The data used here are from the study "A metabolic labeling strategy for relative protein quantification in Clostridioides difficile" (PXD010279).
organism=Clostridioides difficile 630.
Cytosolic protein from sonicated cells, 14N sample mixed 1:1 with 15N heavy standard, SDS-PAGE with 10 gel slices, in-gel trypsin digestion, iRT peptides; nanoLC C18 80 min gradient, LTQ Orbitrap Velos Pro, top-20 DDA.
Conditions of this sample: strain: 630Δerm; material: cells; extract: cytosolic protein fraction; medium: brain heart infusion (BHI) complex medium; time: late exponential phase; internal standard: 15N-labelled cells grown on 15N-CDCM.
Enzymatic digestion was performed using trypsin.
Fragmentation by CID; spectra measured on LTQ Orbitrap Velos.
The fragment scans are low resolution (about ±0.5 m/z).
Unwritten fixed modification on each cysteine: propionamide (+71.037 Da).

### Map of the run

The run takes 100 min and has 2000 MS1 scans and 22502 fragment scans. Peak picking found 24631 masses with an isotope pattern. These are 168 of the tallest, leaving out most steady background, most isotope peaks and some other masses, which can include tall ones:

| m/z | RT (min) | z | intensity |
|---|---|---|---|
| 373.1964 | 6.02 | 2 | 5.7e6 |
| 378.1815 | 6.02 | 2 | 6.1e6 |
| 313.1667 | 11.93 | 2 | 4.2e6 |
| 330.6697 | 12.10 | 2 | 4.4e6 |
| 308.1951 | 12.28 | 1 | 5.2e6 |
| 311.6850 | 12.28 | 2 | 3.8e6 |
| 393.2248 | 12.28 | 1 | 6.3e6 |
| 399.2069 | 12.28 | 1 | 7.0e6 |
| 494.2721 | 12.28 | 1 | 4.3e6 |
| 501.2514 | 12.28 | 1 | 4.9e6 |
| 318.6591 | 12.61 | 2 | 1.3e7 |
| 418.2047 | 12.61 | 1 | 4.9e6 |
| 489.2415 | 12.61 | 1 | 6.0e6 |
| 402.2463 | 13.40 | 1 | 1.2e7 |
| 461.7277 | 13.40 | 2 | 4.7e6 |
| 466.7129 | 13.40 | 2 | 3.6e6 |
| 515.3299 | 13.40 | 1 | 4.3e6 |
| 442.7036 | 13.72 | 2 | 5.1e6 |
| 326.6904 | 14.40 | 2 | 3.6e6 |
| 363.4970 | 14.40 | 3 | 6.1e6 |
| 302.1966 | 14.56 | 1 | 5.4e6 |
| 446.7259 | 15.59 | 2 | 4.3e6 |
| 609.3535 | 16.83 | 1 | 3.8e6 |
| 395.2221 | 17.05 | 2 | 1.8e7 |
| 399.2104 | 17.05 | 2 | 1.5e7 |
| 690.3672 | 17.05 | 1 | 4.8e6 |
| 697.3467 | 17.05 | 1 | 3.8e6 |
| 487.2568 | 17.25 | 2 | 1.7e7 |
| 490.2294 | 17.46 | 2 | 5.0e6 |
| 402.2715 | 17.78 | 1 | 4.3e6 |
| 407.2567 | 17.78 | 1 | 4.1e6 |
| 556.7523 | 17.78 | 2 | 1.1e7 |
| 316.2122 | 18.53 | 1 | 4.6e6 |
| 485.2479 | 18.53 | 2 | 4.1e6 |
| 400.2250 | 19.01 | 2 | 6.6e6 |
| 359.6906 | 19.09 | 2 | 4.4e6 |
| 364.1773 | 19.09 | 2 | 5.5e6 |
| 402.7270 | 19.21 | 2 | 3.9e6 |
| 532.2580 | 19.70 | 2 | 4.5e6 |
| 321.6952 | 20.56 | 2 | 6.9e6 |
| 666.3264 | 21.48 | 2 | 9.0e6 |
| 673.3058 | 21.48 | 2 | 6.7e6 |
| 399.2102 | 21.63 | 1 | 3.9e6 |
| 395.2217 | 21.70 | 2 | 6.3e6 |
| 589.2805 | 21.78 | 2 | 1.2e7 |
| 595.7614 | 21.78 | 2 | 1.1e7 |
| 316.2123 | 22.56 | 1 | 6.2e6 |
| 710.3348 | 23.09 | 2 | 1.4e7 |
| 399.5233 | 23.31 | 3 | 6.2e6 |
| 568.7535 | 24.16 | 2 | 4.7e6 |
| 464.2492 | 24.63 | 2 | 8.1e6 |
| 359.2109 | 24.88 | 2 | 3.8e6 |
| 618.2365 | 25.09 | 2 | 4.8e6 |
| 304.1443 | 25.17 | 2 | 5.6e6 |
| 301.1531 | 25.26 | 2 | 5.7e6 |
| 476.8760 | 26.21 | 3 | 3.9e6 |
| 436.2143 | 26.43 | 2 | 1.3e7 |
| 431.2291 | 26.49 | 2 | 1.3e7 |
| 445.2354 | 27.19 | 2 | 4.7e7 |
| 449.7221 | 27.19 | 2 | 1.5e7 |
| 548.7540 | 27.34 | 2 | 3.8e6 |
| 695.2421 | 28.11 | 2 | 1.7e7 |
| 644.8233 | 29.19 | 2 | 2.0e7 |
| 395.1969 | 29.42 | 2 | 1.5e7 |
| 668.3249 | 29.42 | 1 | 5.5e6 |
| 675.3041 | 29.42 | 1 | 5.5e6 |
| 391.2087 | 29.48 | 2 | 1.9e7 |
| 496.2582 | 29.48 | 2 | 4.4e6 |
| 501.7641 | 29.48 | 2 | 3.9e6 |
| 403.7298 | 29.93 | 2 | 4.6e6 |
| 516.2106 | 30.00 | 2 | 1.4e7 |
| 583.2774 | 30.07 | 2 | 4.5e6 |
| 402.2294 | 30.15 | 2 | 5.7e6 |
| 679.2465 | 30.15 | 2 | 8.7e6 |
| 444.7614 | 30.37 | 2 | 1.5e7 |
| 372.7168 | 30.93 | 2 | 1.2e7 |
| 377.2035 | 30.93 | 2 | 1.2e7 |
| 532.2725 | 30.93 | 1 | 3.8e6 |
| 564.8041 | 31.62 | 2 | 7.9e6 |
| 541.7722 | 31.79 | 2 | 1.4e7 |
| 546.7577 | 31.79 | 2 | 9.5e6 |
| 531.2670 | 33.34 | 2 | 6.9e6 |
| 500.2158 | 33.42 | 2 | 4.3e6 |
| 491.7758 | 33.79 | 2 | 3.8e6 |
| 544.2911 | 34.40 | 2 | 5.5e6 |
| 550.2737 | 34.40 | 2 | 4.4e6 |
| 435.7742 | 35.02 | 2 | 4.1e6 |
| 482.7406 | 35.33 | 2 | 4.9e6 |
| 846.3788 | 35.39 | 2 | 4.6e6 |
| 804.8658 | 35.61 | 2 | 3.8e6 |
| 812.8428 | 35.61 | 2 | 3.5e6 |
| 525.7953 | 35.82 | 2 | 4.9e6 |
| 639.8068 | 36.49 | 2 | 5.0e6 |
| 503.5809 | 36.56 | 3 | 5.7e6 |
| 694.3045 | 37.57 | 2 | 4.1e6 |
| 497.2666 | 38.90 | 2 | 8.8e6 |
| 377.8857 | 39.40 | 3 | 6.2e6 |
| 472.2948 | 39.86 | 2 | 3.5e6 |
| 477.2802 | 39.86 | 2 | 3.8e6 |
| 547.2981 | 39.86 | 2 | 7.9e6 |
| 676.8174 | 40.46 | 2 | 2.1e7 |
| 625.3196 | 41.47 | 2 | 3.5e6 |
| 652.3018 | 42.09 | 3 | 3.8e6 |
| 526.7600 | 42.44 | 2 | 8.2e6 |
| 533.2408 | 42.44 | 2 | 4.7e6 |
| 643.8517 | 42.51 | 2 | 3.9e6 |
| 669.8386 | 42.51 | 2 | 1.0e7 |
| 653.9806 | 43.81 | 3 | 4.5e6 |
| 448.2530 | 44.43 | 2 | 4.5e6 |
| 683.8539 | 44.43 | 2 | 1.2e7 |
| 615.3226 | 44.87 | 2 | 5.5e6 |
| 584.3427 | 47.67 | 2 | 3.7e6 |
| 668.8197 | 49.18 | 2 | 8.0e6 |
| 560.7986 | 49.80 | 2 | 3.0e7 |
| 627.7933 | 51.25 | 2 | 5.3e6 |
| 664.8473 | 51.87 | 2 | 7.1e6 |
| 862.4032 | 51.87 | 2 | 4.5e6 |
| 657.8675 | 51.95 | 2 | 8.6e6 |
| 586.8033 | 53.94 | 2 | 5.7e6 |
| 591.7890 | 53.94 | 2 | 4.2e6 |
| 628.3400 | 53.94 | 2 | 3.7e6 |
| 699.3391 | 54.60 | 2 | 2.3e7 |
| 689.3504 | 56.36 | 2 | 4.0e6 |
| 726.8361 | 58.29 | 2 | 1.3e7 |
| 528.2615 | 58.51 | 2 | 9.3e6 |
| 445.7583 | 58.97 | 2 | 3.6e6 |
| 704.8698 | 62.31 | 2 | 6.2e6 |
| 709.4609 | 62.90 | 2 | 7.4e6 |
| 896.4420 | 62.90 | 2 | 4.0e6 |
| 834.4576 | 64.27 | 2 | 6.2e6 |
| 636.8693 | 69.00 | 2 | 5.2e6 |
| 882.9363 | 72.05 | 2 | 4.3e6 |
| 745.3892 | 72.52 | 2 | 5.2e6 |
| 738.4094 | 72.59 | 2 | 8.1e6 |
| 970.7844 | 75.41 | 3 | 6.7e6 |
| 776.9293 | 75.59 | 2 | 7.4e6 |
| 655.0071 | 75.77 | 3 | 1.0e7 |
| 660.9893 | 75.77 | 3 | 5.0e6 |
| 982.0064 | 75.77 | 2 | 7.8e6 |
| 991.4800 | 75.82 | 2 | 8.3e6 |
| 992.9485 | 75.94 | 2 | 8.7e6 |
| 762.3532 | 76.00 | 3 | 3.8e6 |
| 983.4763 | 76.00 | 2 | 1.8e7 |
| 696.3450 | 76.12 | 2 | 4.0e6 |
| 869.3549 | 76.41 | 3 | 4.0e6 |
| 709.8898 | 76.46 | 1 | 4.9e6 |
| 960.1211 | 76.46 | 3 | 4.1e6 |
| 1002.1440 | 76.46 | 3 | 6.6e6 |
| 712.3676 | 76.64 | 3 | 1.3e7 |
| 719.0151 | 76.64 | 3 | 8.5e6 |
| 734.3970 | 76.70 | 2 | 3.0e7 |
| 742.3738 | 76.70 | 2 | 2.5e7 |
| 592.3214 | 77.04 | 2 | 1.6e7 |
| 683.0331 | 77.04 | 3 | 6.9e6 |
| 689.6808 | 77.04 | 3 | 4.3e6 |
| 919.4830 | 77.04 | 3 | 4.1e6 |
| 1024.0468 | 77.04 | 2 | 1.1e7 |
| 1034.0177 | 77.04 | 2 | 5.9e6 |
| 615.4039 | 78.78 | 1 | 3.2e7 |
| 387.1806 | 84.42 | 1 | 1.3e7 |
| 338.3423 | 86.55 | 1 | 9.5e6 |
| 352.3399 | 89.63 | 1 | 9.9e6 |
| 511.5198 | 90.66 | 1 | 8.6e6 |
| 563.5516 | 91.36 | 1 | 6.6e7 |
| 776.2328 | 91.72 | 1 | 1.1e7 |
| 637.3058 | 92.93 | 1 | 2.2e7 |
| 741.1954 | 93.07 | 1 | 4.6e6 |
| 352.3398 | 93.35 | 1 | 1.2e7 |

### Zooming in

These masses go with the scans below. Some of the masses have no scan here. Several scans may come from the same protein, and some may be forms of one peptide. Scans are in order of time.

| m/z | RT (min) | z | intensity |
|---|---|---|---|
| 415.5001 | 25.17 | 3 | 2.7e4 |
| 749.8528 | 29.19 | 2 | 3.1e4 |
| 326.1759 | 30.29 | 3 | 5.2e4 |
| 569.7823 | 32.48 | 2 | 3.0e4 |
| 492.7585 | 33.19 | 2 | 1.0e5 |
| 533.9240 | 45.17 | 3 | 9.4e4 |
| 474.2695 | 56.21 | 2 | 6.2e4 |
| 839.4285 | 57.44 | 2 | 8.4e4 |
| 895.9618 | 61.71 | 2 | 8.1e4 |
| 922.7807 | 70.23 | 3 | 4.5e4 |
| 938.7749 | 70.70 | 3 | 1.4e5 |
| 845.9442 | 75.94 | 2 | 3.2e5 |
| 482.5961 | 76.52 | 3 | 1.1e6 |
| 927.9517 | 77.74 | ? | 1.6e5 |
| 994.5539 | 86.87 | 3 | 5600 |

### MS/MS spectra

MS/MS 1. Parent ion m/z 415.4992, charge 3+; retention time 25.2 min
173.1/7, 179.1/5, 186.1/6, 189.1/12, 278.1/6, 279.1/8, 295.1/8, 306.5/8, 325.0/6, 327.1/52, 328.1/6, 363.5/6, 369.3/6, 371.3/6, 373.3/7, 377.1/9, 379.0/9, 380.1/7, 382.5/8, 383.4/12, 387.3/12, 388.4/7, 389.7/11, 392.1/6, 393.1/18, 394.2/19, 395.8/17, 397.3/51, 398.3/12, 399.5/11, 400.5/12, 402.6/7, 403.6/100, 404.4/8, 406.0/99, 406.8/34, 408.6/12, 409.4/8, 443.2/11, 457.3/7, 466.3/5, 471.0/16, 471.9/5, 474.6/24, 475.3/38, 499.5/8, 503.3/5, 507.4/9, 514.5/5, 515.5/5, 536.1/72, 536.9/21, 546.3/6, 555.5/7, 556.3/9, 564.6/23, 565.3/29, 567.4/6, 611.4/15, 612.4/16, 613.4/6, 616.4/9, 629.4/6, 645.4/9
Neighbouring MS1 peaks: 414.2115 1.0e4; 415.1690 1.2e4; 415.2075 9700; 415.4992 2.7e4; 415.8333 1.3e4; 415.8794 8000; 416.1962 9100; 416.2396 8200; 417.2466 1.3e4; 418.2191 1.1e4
Ranking: unidentified

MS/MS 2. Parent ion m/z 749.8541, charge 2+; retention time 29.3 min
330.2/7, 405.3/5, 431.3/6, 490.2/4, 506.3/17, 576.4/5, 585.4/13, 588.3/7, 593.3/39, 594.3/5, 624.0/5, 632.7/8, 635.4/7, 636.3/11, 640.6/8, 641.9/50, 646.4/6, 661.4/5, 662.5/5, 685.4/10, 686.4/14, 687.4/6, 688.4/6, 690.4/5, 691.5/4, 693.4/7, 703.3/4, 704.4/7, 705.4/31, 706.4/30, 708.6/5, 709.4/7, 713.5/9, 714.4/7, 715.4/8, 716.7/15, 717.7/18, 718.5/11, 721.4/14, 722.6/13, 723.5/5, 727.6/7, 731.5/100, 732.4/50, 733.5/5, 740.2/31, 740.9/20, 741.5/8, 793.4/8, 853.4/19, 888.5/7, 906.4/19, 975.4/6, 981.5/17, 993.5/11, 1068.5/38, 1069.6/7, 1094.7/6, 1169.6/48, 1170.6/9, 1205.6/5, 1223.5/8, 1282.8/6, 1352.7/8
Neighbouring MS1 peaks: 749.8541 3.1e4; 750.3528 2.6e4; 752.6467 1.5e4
Ranking:
- SEITSQM[Oxidation]ISTEEK, probability 99%
Peak labels: 405.3 = y3 | 506.3 = y4 | 593.3 = y5 | 706.4 = y6 | 853.4 = y7 | 981.5 = y8 | 1068.5 = y9 | 1169.6 = y10 | 585.4 = y10^2 | 1282.8 = y11 | 641.9 = y11^2 | 330.2 = b3 | 431.3 = b4 | 646.4 = b6 | 793.4 = b7 | 906.4 = b8 | 993.5 = b9 | 1094.7 = b10 | 1223.5 = b11 | 1352.7 = b12 | 888.5 = b8-H2O | 1205.6 = b11-H2O | 490.2 = a5 | 740.9 = parent-H2O^2 | 594.3 = y5 isotope | 1069.6 = y9 isotope | 1170.6 = y10 isotope

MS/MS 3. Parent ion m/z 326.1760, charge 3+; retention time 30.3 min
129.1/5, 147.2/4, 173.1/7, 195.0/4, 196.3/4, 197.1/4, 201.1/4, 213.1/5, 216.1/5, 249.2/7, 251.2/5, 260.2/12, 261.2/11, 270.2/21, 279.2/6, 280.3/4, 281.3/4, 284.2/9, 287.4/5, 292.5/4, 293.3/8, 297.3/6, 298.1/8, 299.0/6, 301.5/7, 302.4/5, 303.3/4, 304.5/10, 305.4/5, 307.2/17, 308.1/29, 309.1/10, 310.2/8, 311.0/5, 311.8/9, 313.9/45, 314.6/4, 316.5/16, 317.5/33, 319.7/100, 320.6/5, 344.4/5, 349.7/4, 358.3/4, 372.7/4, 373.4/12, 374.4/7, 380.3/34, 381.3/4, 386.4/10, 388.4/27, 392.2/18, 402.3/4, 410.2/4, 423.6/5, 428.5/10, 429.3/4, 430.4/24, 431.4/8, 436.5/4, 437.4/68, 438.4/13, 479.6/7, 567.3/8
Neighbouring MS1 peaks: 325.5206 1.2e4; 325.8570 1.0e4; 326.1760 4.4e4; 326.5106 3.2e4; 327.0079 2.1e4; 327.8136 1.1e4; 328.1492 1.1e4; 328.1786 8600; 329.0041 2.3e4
Ranking: unidentified

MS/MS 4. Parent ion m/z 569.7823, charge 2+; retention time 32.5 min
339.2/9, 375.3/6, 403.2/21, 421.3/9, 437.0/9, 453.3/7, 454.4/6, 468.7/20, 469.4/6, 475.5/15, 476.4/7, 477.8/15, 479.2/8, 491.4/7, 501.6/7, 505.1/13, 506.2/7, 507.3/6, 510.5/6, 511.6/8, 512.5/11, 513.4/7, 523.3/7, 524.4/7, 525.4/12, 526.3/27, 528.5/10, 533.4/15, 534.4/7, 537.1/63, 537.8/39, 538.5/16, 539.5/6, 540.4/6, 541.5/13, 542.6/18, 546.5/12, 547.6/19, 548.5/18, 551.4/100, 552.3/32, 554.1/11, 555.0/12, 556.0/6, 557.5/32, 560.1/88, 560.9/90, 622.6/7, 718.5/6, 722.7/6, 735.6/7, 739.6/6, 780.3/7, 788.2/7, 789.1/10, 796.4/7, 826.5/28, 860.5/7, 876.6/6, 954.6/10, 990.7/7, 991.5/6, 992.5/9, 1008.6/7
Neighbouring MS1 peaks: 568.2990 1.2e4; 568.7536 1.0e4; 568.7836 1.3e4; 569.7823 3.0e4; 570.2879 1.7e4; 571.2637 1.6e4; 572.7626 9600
Ranking:
- SPQGM[Oxidation]FGSIAK, probability 98%
Peak labels: 475.5 = y5 | 826.5 = y8 | 954.6 = y9 | 477.8 = y9^2 | 526.3 = y10^2 | 992.5 = b10 | 780.3 = a8 | 560.9 = parent-H2O^2

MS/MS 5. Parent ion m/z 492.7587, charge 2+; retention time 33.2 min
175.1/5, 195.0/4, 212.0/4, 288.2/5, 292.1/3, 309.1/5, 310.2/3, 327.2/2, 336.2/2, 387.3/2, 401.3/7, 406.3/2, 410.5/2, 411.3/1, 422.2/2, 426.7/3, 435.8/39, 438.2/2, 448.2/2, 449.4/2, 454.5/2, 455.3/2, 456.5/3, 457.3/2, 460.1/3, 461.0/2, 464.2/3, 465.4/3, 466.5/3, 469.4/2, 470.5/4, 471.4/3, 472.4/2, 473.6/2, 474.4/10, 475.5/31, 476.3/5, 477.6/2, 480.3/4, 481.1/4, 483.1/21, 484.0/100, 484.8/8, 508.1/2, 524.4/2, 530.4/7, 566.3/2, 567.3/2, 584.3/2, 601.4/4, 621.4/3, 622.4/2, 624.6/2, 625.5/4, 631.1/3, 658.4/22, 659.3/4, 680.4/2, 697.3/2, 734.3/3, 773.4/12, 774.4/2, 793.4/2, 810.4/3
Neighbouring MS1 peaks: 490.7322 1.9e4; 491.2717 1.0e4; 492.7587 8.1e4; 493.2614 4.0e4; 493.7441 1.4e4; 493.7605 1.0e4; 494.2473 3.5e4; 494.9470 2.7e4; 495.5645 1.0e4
Ranking:
- NPDGAELIR, probability 99%
Peak labels: 175.1 = y1 | 288.2 = y2 | 401.3 = y3 | 530.4 = y4 | 601.4 = y5 | 658.4 = y6 | 773.4 = y7 | 435.8 = y8^2 | 212.0 = b2 | 455.3 = b5 | 697.3 = b7 | 810.4 = b8 | 195.0 = b2-NH3 | 309.1 = b3-H2O | 438.2 = b5-NH3 | 484.0 = parent-H2O^2 | 659.3 = y6 isotope | 774.4 = y7 isotope

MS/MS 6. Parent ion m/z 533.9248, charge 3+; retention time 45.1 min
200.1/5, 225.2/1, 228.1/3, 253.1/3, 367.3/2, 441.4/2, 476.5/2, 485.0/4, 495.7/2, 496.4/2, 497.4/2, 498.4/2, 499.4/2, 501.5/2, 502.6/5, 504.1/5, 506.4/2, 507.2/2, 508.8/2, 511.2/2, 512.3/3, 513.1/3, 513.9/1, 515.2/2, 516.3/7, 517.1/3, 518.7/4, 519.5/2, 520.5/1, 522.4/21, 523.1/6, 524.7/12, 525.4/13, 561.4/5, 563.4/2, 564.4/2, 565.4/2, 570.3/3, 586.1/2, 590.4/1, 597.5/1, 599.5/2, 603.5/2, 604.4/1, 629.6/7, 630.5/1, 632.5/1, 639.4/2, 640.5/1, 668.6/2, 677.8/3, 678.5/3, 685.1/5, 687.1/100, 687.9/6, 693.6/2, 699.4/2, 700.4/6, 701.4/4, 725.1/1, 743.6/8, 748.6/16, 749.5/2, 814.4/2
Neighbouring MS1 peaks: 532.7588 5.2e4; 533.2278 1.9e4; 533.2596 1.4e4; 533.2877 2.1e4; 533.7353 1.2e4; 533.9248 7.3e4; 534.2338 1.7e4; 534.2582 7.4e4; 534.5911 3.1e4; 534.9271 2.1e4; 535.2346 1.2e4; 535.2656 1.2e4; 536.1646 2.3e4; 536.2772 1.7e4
Ranking: no confident match

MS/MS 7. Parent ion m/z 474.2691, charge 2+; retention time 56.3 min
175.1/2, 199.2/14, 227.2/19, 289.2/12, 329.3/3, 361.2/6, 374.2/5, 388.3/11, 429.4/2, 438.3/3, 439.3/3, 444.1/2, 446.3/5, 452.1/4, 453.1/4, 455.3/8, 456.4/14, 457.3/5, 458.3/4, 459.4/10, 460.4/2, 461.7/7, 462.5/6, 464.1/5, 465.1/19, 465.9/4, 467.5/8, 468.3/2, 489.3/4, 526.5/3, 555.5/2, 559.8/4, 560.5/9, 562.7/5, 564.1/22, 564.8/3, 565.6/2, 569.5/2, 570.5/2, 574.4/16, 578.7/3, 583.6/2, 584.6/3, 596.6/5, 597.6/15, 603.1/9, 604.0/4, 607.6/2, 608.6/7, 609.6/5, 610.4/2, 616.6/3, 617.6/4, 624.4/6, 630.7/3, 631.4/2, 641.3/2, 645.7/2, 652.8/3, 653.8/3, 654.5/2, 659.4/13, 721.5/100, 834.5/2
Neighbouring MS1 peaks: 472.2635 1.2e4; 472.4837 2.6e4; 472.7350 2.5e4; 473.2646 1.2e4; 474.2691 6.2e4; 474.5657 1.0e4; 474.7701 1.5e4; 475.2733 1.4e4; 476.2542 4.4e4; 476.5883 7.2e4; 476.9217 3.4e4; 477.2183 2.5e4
Ranking:
- LLFDAVGGR, probability 99%
Peak labels: 175.1 = y1 | 289.2 = y3 | 388.3 = y4 | 459.4 = y5 | 574.4 = y6 | 721.5 = y7 | 834.5 = y8 | 227.2 = b2 | 489.3 = b4 | 659.4 = b6 | 199.2 = a2 | 460.4 = y5 isotope

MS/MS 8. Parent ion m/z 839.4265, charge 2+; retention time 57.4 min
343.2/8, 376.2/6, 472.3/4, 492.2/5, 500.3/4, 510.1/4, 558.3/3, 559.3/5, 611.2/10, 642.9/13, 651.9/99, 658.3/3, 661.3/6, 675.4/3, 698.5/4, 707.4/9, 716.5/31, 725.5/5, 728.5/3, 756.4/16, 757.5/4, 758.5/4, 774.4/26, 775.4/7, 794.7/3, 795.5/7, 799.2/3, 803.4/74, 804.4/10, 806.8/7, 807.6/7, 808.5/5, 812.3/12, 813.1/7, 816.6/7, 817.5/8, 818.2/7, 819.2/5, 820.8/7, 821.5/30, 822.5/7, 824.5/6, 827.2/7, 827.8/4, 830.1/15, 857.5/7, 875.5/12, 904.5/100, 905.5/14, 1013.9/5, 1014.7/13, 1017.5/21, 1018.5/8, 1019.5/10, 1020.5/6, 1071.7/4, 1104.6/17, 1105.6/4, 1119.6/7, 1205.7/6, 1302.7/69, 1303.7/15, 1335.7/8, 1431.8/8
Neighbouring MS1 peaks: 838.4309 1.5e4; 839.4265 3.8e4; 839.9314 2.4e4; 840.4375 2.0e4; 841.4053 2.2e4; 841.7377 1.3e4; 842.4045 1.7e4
Ranking:
- FVEPTSITPFSEPAR, probability 99%
Peak labels: 343.2 = y3 | 472.3 = y4 | 559.3 = y5 | 803.4 = y7 | 904.5 = y8 | 1017.5 = y9 | 1104.6 = y10 | 1205.7 = y11 | 1302.7 = y12 | 651.9 = y12^2 | 1431.8 = y13 | 716.5 = y13^2 | 376.2 = b3 | 661.3 = b6 | 774.4 = b7 | 875.5 = b8 | 1119.6 = b10 | 1335.7 = b12 | 642.9 = y12-H2O^2 | 707.4 = y13-H2O^2 | 756.4 = b7-H2O | 857.5 = b8-H2O | 757.5 = b7-H2O isotope | 775.4 = b7 isotope | 804.4 = y7 isotope | 905.5 = y8 isotope | 1018.5 = y9 isotope | 1105.6 = y10 isotope | 1303.7 = y12 isotope

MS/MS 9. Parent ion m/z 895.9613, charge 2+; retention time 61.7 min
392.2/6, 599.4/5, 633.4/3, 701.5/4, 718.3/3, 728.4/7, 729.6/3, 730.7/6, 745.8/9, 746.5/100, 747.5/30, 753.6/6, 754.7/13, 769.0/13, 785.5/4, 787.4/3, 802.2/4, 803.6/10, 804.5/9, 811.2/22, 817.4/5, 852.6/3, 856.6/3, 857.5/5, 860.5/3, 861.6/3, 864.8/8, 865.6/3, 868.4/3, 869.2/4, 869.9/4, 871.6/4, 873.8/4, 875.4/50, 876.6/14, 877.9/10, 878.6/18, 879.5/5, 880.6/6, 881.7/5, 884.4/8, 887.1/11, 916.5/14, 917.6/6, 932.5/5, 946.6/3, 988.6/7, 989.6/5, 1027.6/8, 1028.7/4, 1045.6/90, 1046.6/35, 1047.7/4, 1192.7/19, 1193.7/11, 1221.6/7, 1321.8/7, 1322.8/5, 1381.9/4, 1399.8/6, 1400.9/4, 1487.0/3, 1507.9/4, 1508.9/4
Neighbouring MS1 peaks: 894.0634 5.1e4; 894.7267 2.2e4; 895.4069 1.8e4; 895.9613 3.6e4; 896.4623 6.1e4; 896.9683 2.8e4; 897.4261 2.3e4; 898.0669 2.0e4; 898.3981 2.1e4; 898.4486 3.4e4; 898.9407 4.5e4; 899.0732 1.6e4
Ranking:
- VAIGEEFGLEPGSISTGK, probability 99%
Peak labels: 392.2 = y4 | 875.4 = y9 | 988.6 = y10 | 1045.6 = y11 | 1192.7 = y12 | 1321.8 = y13 | 1507.9 = y15 | 754.7 = y15^2 | 811.2 = y16^2 | 599.4 = b6 | 803.6 = b8 | 916.5 = b9 | 1399.8 = b14 | 857.5 = y9-H2O | 785.5 = b8-H2O | 1381.9 = b14-H2O | 746.5 = y8 or b7 | 1027.6 = b10-H2O or y11-H2O | 887.1 = parent-H2O^2 | 876.6 = y9 isotope | 917.6 = b9 isotope | 989.6 = y10 isotope | 1046.6 = y11 isotope | 1193.7 = y12 isotope | 1322.8 = y13 isotope | 1400.9 = b14 isotope | 1508.9 = y15 isotope

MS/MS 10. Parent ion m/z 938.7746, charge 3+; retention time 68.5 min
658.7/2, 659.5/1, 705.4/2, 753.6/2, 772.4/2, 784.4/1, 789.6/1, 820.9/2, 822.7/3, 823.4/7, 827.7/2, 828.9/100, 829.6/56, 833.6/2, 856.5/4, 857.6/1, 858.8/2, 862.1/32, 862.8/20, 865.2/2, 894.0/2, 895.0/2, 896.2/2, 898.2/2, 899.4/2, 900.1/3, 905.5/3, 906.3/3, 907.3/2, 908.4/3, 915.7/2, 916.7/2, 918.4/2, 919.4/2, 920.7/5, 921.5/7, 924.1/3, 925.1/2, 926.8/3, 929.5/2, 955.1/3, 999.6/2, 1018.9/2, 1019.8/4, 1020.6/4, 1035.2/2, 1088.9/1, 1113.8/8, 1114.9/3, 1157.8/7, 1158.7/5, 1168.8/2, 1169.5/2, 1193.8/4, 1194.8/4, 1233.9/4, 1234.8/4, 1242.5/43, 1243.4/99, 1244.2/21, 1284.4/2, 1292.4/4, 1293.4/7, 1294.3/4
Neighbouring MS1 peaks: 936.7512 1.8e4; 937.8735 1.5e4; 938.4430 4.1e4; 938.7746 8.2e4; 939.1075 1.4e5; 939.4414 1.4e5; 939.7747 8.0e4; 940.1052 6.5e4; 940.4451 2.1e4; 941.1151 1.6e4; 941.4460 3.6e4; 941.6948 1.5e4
Ranking: unidentified

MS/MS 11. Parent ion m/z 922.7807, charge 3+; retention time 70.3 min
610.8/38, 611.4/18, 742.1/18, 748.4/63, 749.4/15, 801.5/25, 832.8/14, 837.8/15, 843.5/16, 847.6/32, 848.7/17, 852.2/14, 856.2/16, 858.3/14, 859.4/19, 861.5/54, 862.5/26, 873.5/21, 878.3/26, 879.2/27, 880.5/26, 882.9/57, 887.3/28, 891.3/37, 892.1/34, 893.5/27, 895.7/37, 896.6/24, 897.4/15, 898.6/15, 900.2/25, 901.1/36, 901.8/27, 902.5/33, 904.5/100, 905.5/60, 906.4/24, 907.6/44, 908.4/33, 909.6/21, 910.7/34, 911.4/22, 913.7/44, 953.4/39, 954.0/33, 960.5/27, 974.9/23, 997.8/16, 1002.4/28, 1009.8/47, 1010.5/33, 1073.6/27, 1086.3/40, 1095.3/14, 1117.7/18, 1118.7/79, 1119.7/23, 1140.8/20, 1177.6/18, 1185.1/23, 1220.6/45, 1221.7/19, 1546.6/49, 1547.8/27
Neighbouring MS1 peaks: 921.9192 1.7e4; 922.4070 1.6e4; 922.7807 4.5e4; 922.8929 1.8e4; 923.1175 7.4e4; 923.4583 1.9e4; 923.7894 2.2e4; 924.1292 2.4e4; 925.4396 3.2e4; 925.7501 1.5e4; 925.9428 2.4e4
Ranking:
- GVESQGM[Oxidation]ILAAGDDGEPYVLPFTQGAK, probability 90%
Peak labels: 748.4 = y7 | 861.5 = y8 | 960.5 = y9 | 1220.6 = y11 | 847.6 = y16^2 | 882.9 = y17^2 | 974.9 = y19^2 | 1002.4 = b10 | 1073.6 = b11 | 1546.6 = b16 | 953.4 = b19^2 | 1009.8 = b20^2 | 843.5 = y8-H2O | 749.4 = y7 isotope | 862.5 = y8 isotope | 1221.7 = y11 isotope | 1547.8 = b16 isotope

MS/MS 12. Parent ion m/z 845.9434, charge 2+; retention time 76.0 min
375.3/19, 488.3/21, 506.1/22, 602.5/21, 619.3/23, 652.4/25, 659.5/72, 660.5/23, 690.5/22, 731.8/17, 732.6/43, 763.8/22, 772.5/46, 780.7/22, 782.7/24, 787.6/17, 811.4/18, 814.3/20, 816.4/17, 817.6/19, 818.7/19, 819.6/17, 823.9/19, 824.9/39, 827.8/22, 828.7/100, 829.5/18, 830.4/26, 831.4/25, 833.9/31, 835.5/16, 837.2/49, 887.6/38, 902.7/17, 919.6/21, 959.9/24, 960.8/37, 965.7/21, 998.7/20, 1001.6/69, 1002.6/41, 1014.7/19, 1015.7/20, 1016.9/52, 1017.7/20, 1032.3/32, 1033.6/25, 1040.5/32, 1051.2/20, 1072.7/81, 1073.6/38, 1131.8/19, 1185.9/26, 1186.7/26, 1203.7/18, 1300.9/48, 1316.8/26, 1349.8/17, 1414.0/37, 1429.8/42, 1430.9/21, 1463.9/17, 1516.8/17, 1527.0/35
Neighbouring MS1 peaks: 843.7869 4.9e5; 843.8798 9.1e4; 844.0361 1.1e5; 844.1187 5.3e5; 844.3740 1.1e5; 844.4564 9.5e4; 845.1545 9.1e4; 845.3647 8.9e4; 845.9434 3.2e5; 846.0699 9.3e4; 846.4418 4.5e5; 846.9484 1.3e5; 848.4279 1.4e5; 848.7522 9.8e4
Ranking:
- INYDLANDLGNLISR, probability 99%
Peak labels: 375.3 = y3 | 602.5 = y5 | 659.5 = y6 | 772.5 = y7 | 887.6 = y8 | 1001.6 = y9 | 1072.7 = y10 | 1300.9 = y12 | 1463.9 = y13 | 732.6 = y13^2 | 619.3 = b5 | 690.5 = b6 | 919.6 = b8 | 1203.7 = b11 | 1316.8 = b12 | 1429.8 = b13 | 1516.8 = b14 | 488.3 = b4-H2O or y4 | 837.2 = parent-H2O^2 | 660.5 = y6 isotope | 1002.6 = y9 isotope | 1073.6 = y10 isotope | 1430.9 = b13 isotope

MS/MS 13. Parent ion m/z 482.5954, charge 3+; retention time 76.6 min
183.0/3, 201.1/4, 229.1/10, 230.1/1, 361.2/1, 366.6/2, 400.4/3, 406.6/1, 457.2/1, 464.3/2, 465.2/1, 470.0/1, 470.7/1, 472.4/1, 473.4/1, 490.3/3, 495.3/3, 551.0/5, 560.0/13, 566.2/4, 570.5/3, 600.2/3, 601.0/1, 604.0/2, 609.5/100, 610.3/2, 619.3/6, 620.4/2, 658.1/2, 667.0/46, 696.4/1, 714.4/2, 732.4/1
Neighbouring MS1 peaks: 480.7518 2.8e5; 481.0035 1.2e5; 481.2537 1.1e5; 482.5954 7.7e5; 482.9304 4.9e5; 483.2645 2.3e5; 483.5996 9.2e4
Ranking:
- LDVEKEIEELTK, probability 99%
Peak labels: 490.3 = y4 | 619.3 = y5 | 732.4 = y6 | 495.3 = y8^2 | 560.0 = y9^2 | 609.5 = y10^2 | 667.0 = y11^2 | 229.1 = b2 | 714.4 = b6 | 551.0 = y9-H2O^2 | 201.1 = a2 | 620.4 = y5 isotope

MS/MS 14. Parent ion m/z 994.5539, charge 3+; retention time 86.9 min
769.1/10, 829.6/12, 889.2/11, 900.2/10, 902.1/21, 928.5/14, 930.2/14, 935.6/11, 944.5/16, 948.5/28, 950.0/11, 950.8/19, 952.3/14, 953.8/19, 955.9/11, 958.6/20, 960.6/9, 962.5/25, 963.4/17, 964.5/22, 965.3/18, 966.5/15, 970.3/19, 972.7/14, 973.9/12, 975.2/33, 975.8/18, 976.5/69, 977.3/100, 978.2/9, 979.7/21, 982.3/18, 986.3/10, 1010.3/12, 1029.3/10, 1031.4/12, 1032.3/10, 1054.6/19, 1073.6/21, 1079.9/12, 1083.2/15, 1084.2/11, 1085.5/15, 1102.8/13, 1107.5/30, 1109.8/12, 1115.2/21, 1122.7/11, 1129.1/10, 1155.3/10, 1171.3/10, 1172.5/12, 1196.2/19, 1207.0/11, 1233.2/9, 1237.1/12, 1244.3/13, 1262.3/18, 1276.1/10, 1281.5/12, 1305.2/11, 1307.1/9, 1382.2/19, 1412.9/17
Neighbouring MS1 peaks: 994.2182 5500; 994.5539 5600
Ranking: unassigned

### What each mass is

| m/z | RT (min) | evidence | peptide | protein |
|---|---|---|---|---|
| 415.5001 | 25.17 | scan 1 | unassigned | - |
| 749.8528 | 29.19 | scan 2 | SEITSQM[Oxidation]ISTEEK | gabT |
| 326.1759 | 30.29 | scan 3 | unassigned | - |
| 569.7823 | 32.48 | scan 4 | SPQGM[Oxidation]FGSIAK | Iron-only hydrogenase, catalytic subunit HymC-like (Q180Q5) |
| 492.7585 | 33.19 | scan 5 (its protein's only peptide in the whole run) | NPDGAELIR | argH (rests on one peptide) |
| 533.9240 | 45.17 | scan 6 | unassigned | - |
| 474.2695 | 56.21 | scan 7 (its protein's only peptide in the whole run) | LLFDAVGGR | cls1 (rests on one peptide) |
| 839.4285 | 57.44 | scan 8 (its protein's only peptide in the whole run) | FVEPTSITPFSEPAR | DNA helicase (Q184Y6) (rests on one peptide) |
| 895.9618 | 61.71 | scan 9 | VAIGEEFGLEPGSISTGK | Iron-only hydrogenase, catalytic subunit HymC-like (Q180Q5) |
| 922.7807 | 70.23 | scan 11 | GVESQGM[Oxidation]ILAAGDDGEPYVLPFTQGAK | metG |
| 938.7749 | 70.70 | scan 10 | unassigned | - |
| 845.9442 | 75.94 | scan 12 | INYDLANDLGNLISR | metG |
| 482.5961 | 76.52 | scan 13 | LDVEKEIEELTK | metG |
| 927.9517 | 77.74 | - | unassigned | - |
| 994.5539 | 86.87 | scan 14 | unassigned | - |

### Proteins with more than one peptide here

- Scans 4 and 9: 2 peptides of Iron-only hydrogenase, catalytic subunit HymC-like (CD630_34070, Q180Q5). These scans cover residues 239-256 and 327-337 of its 593 residues.
- Scans 11, 12 and 13: 3 peptides of Methionine--tRNA ligase (metG, Q181D9). These scans cover residues 346-360, 511-522 and 613-639 of its 645 residues.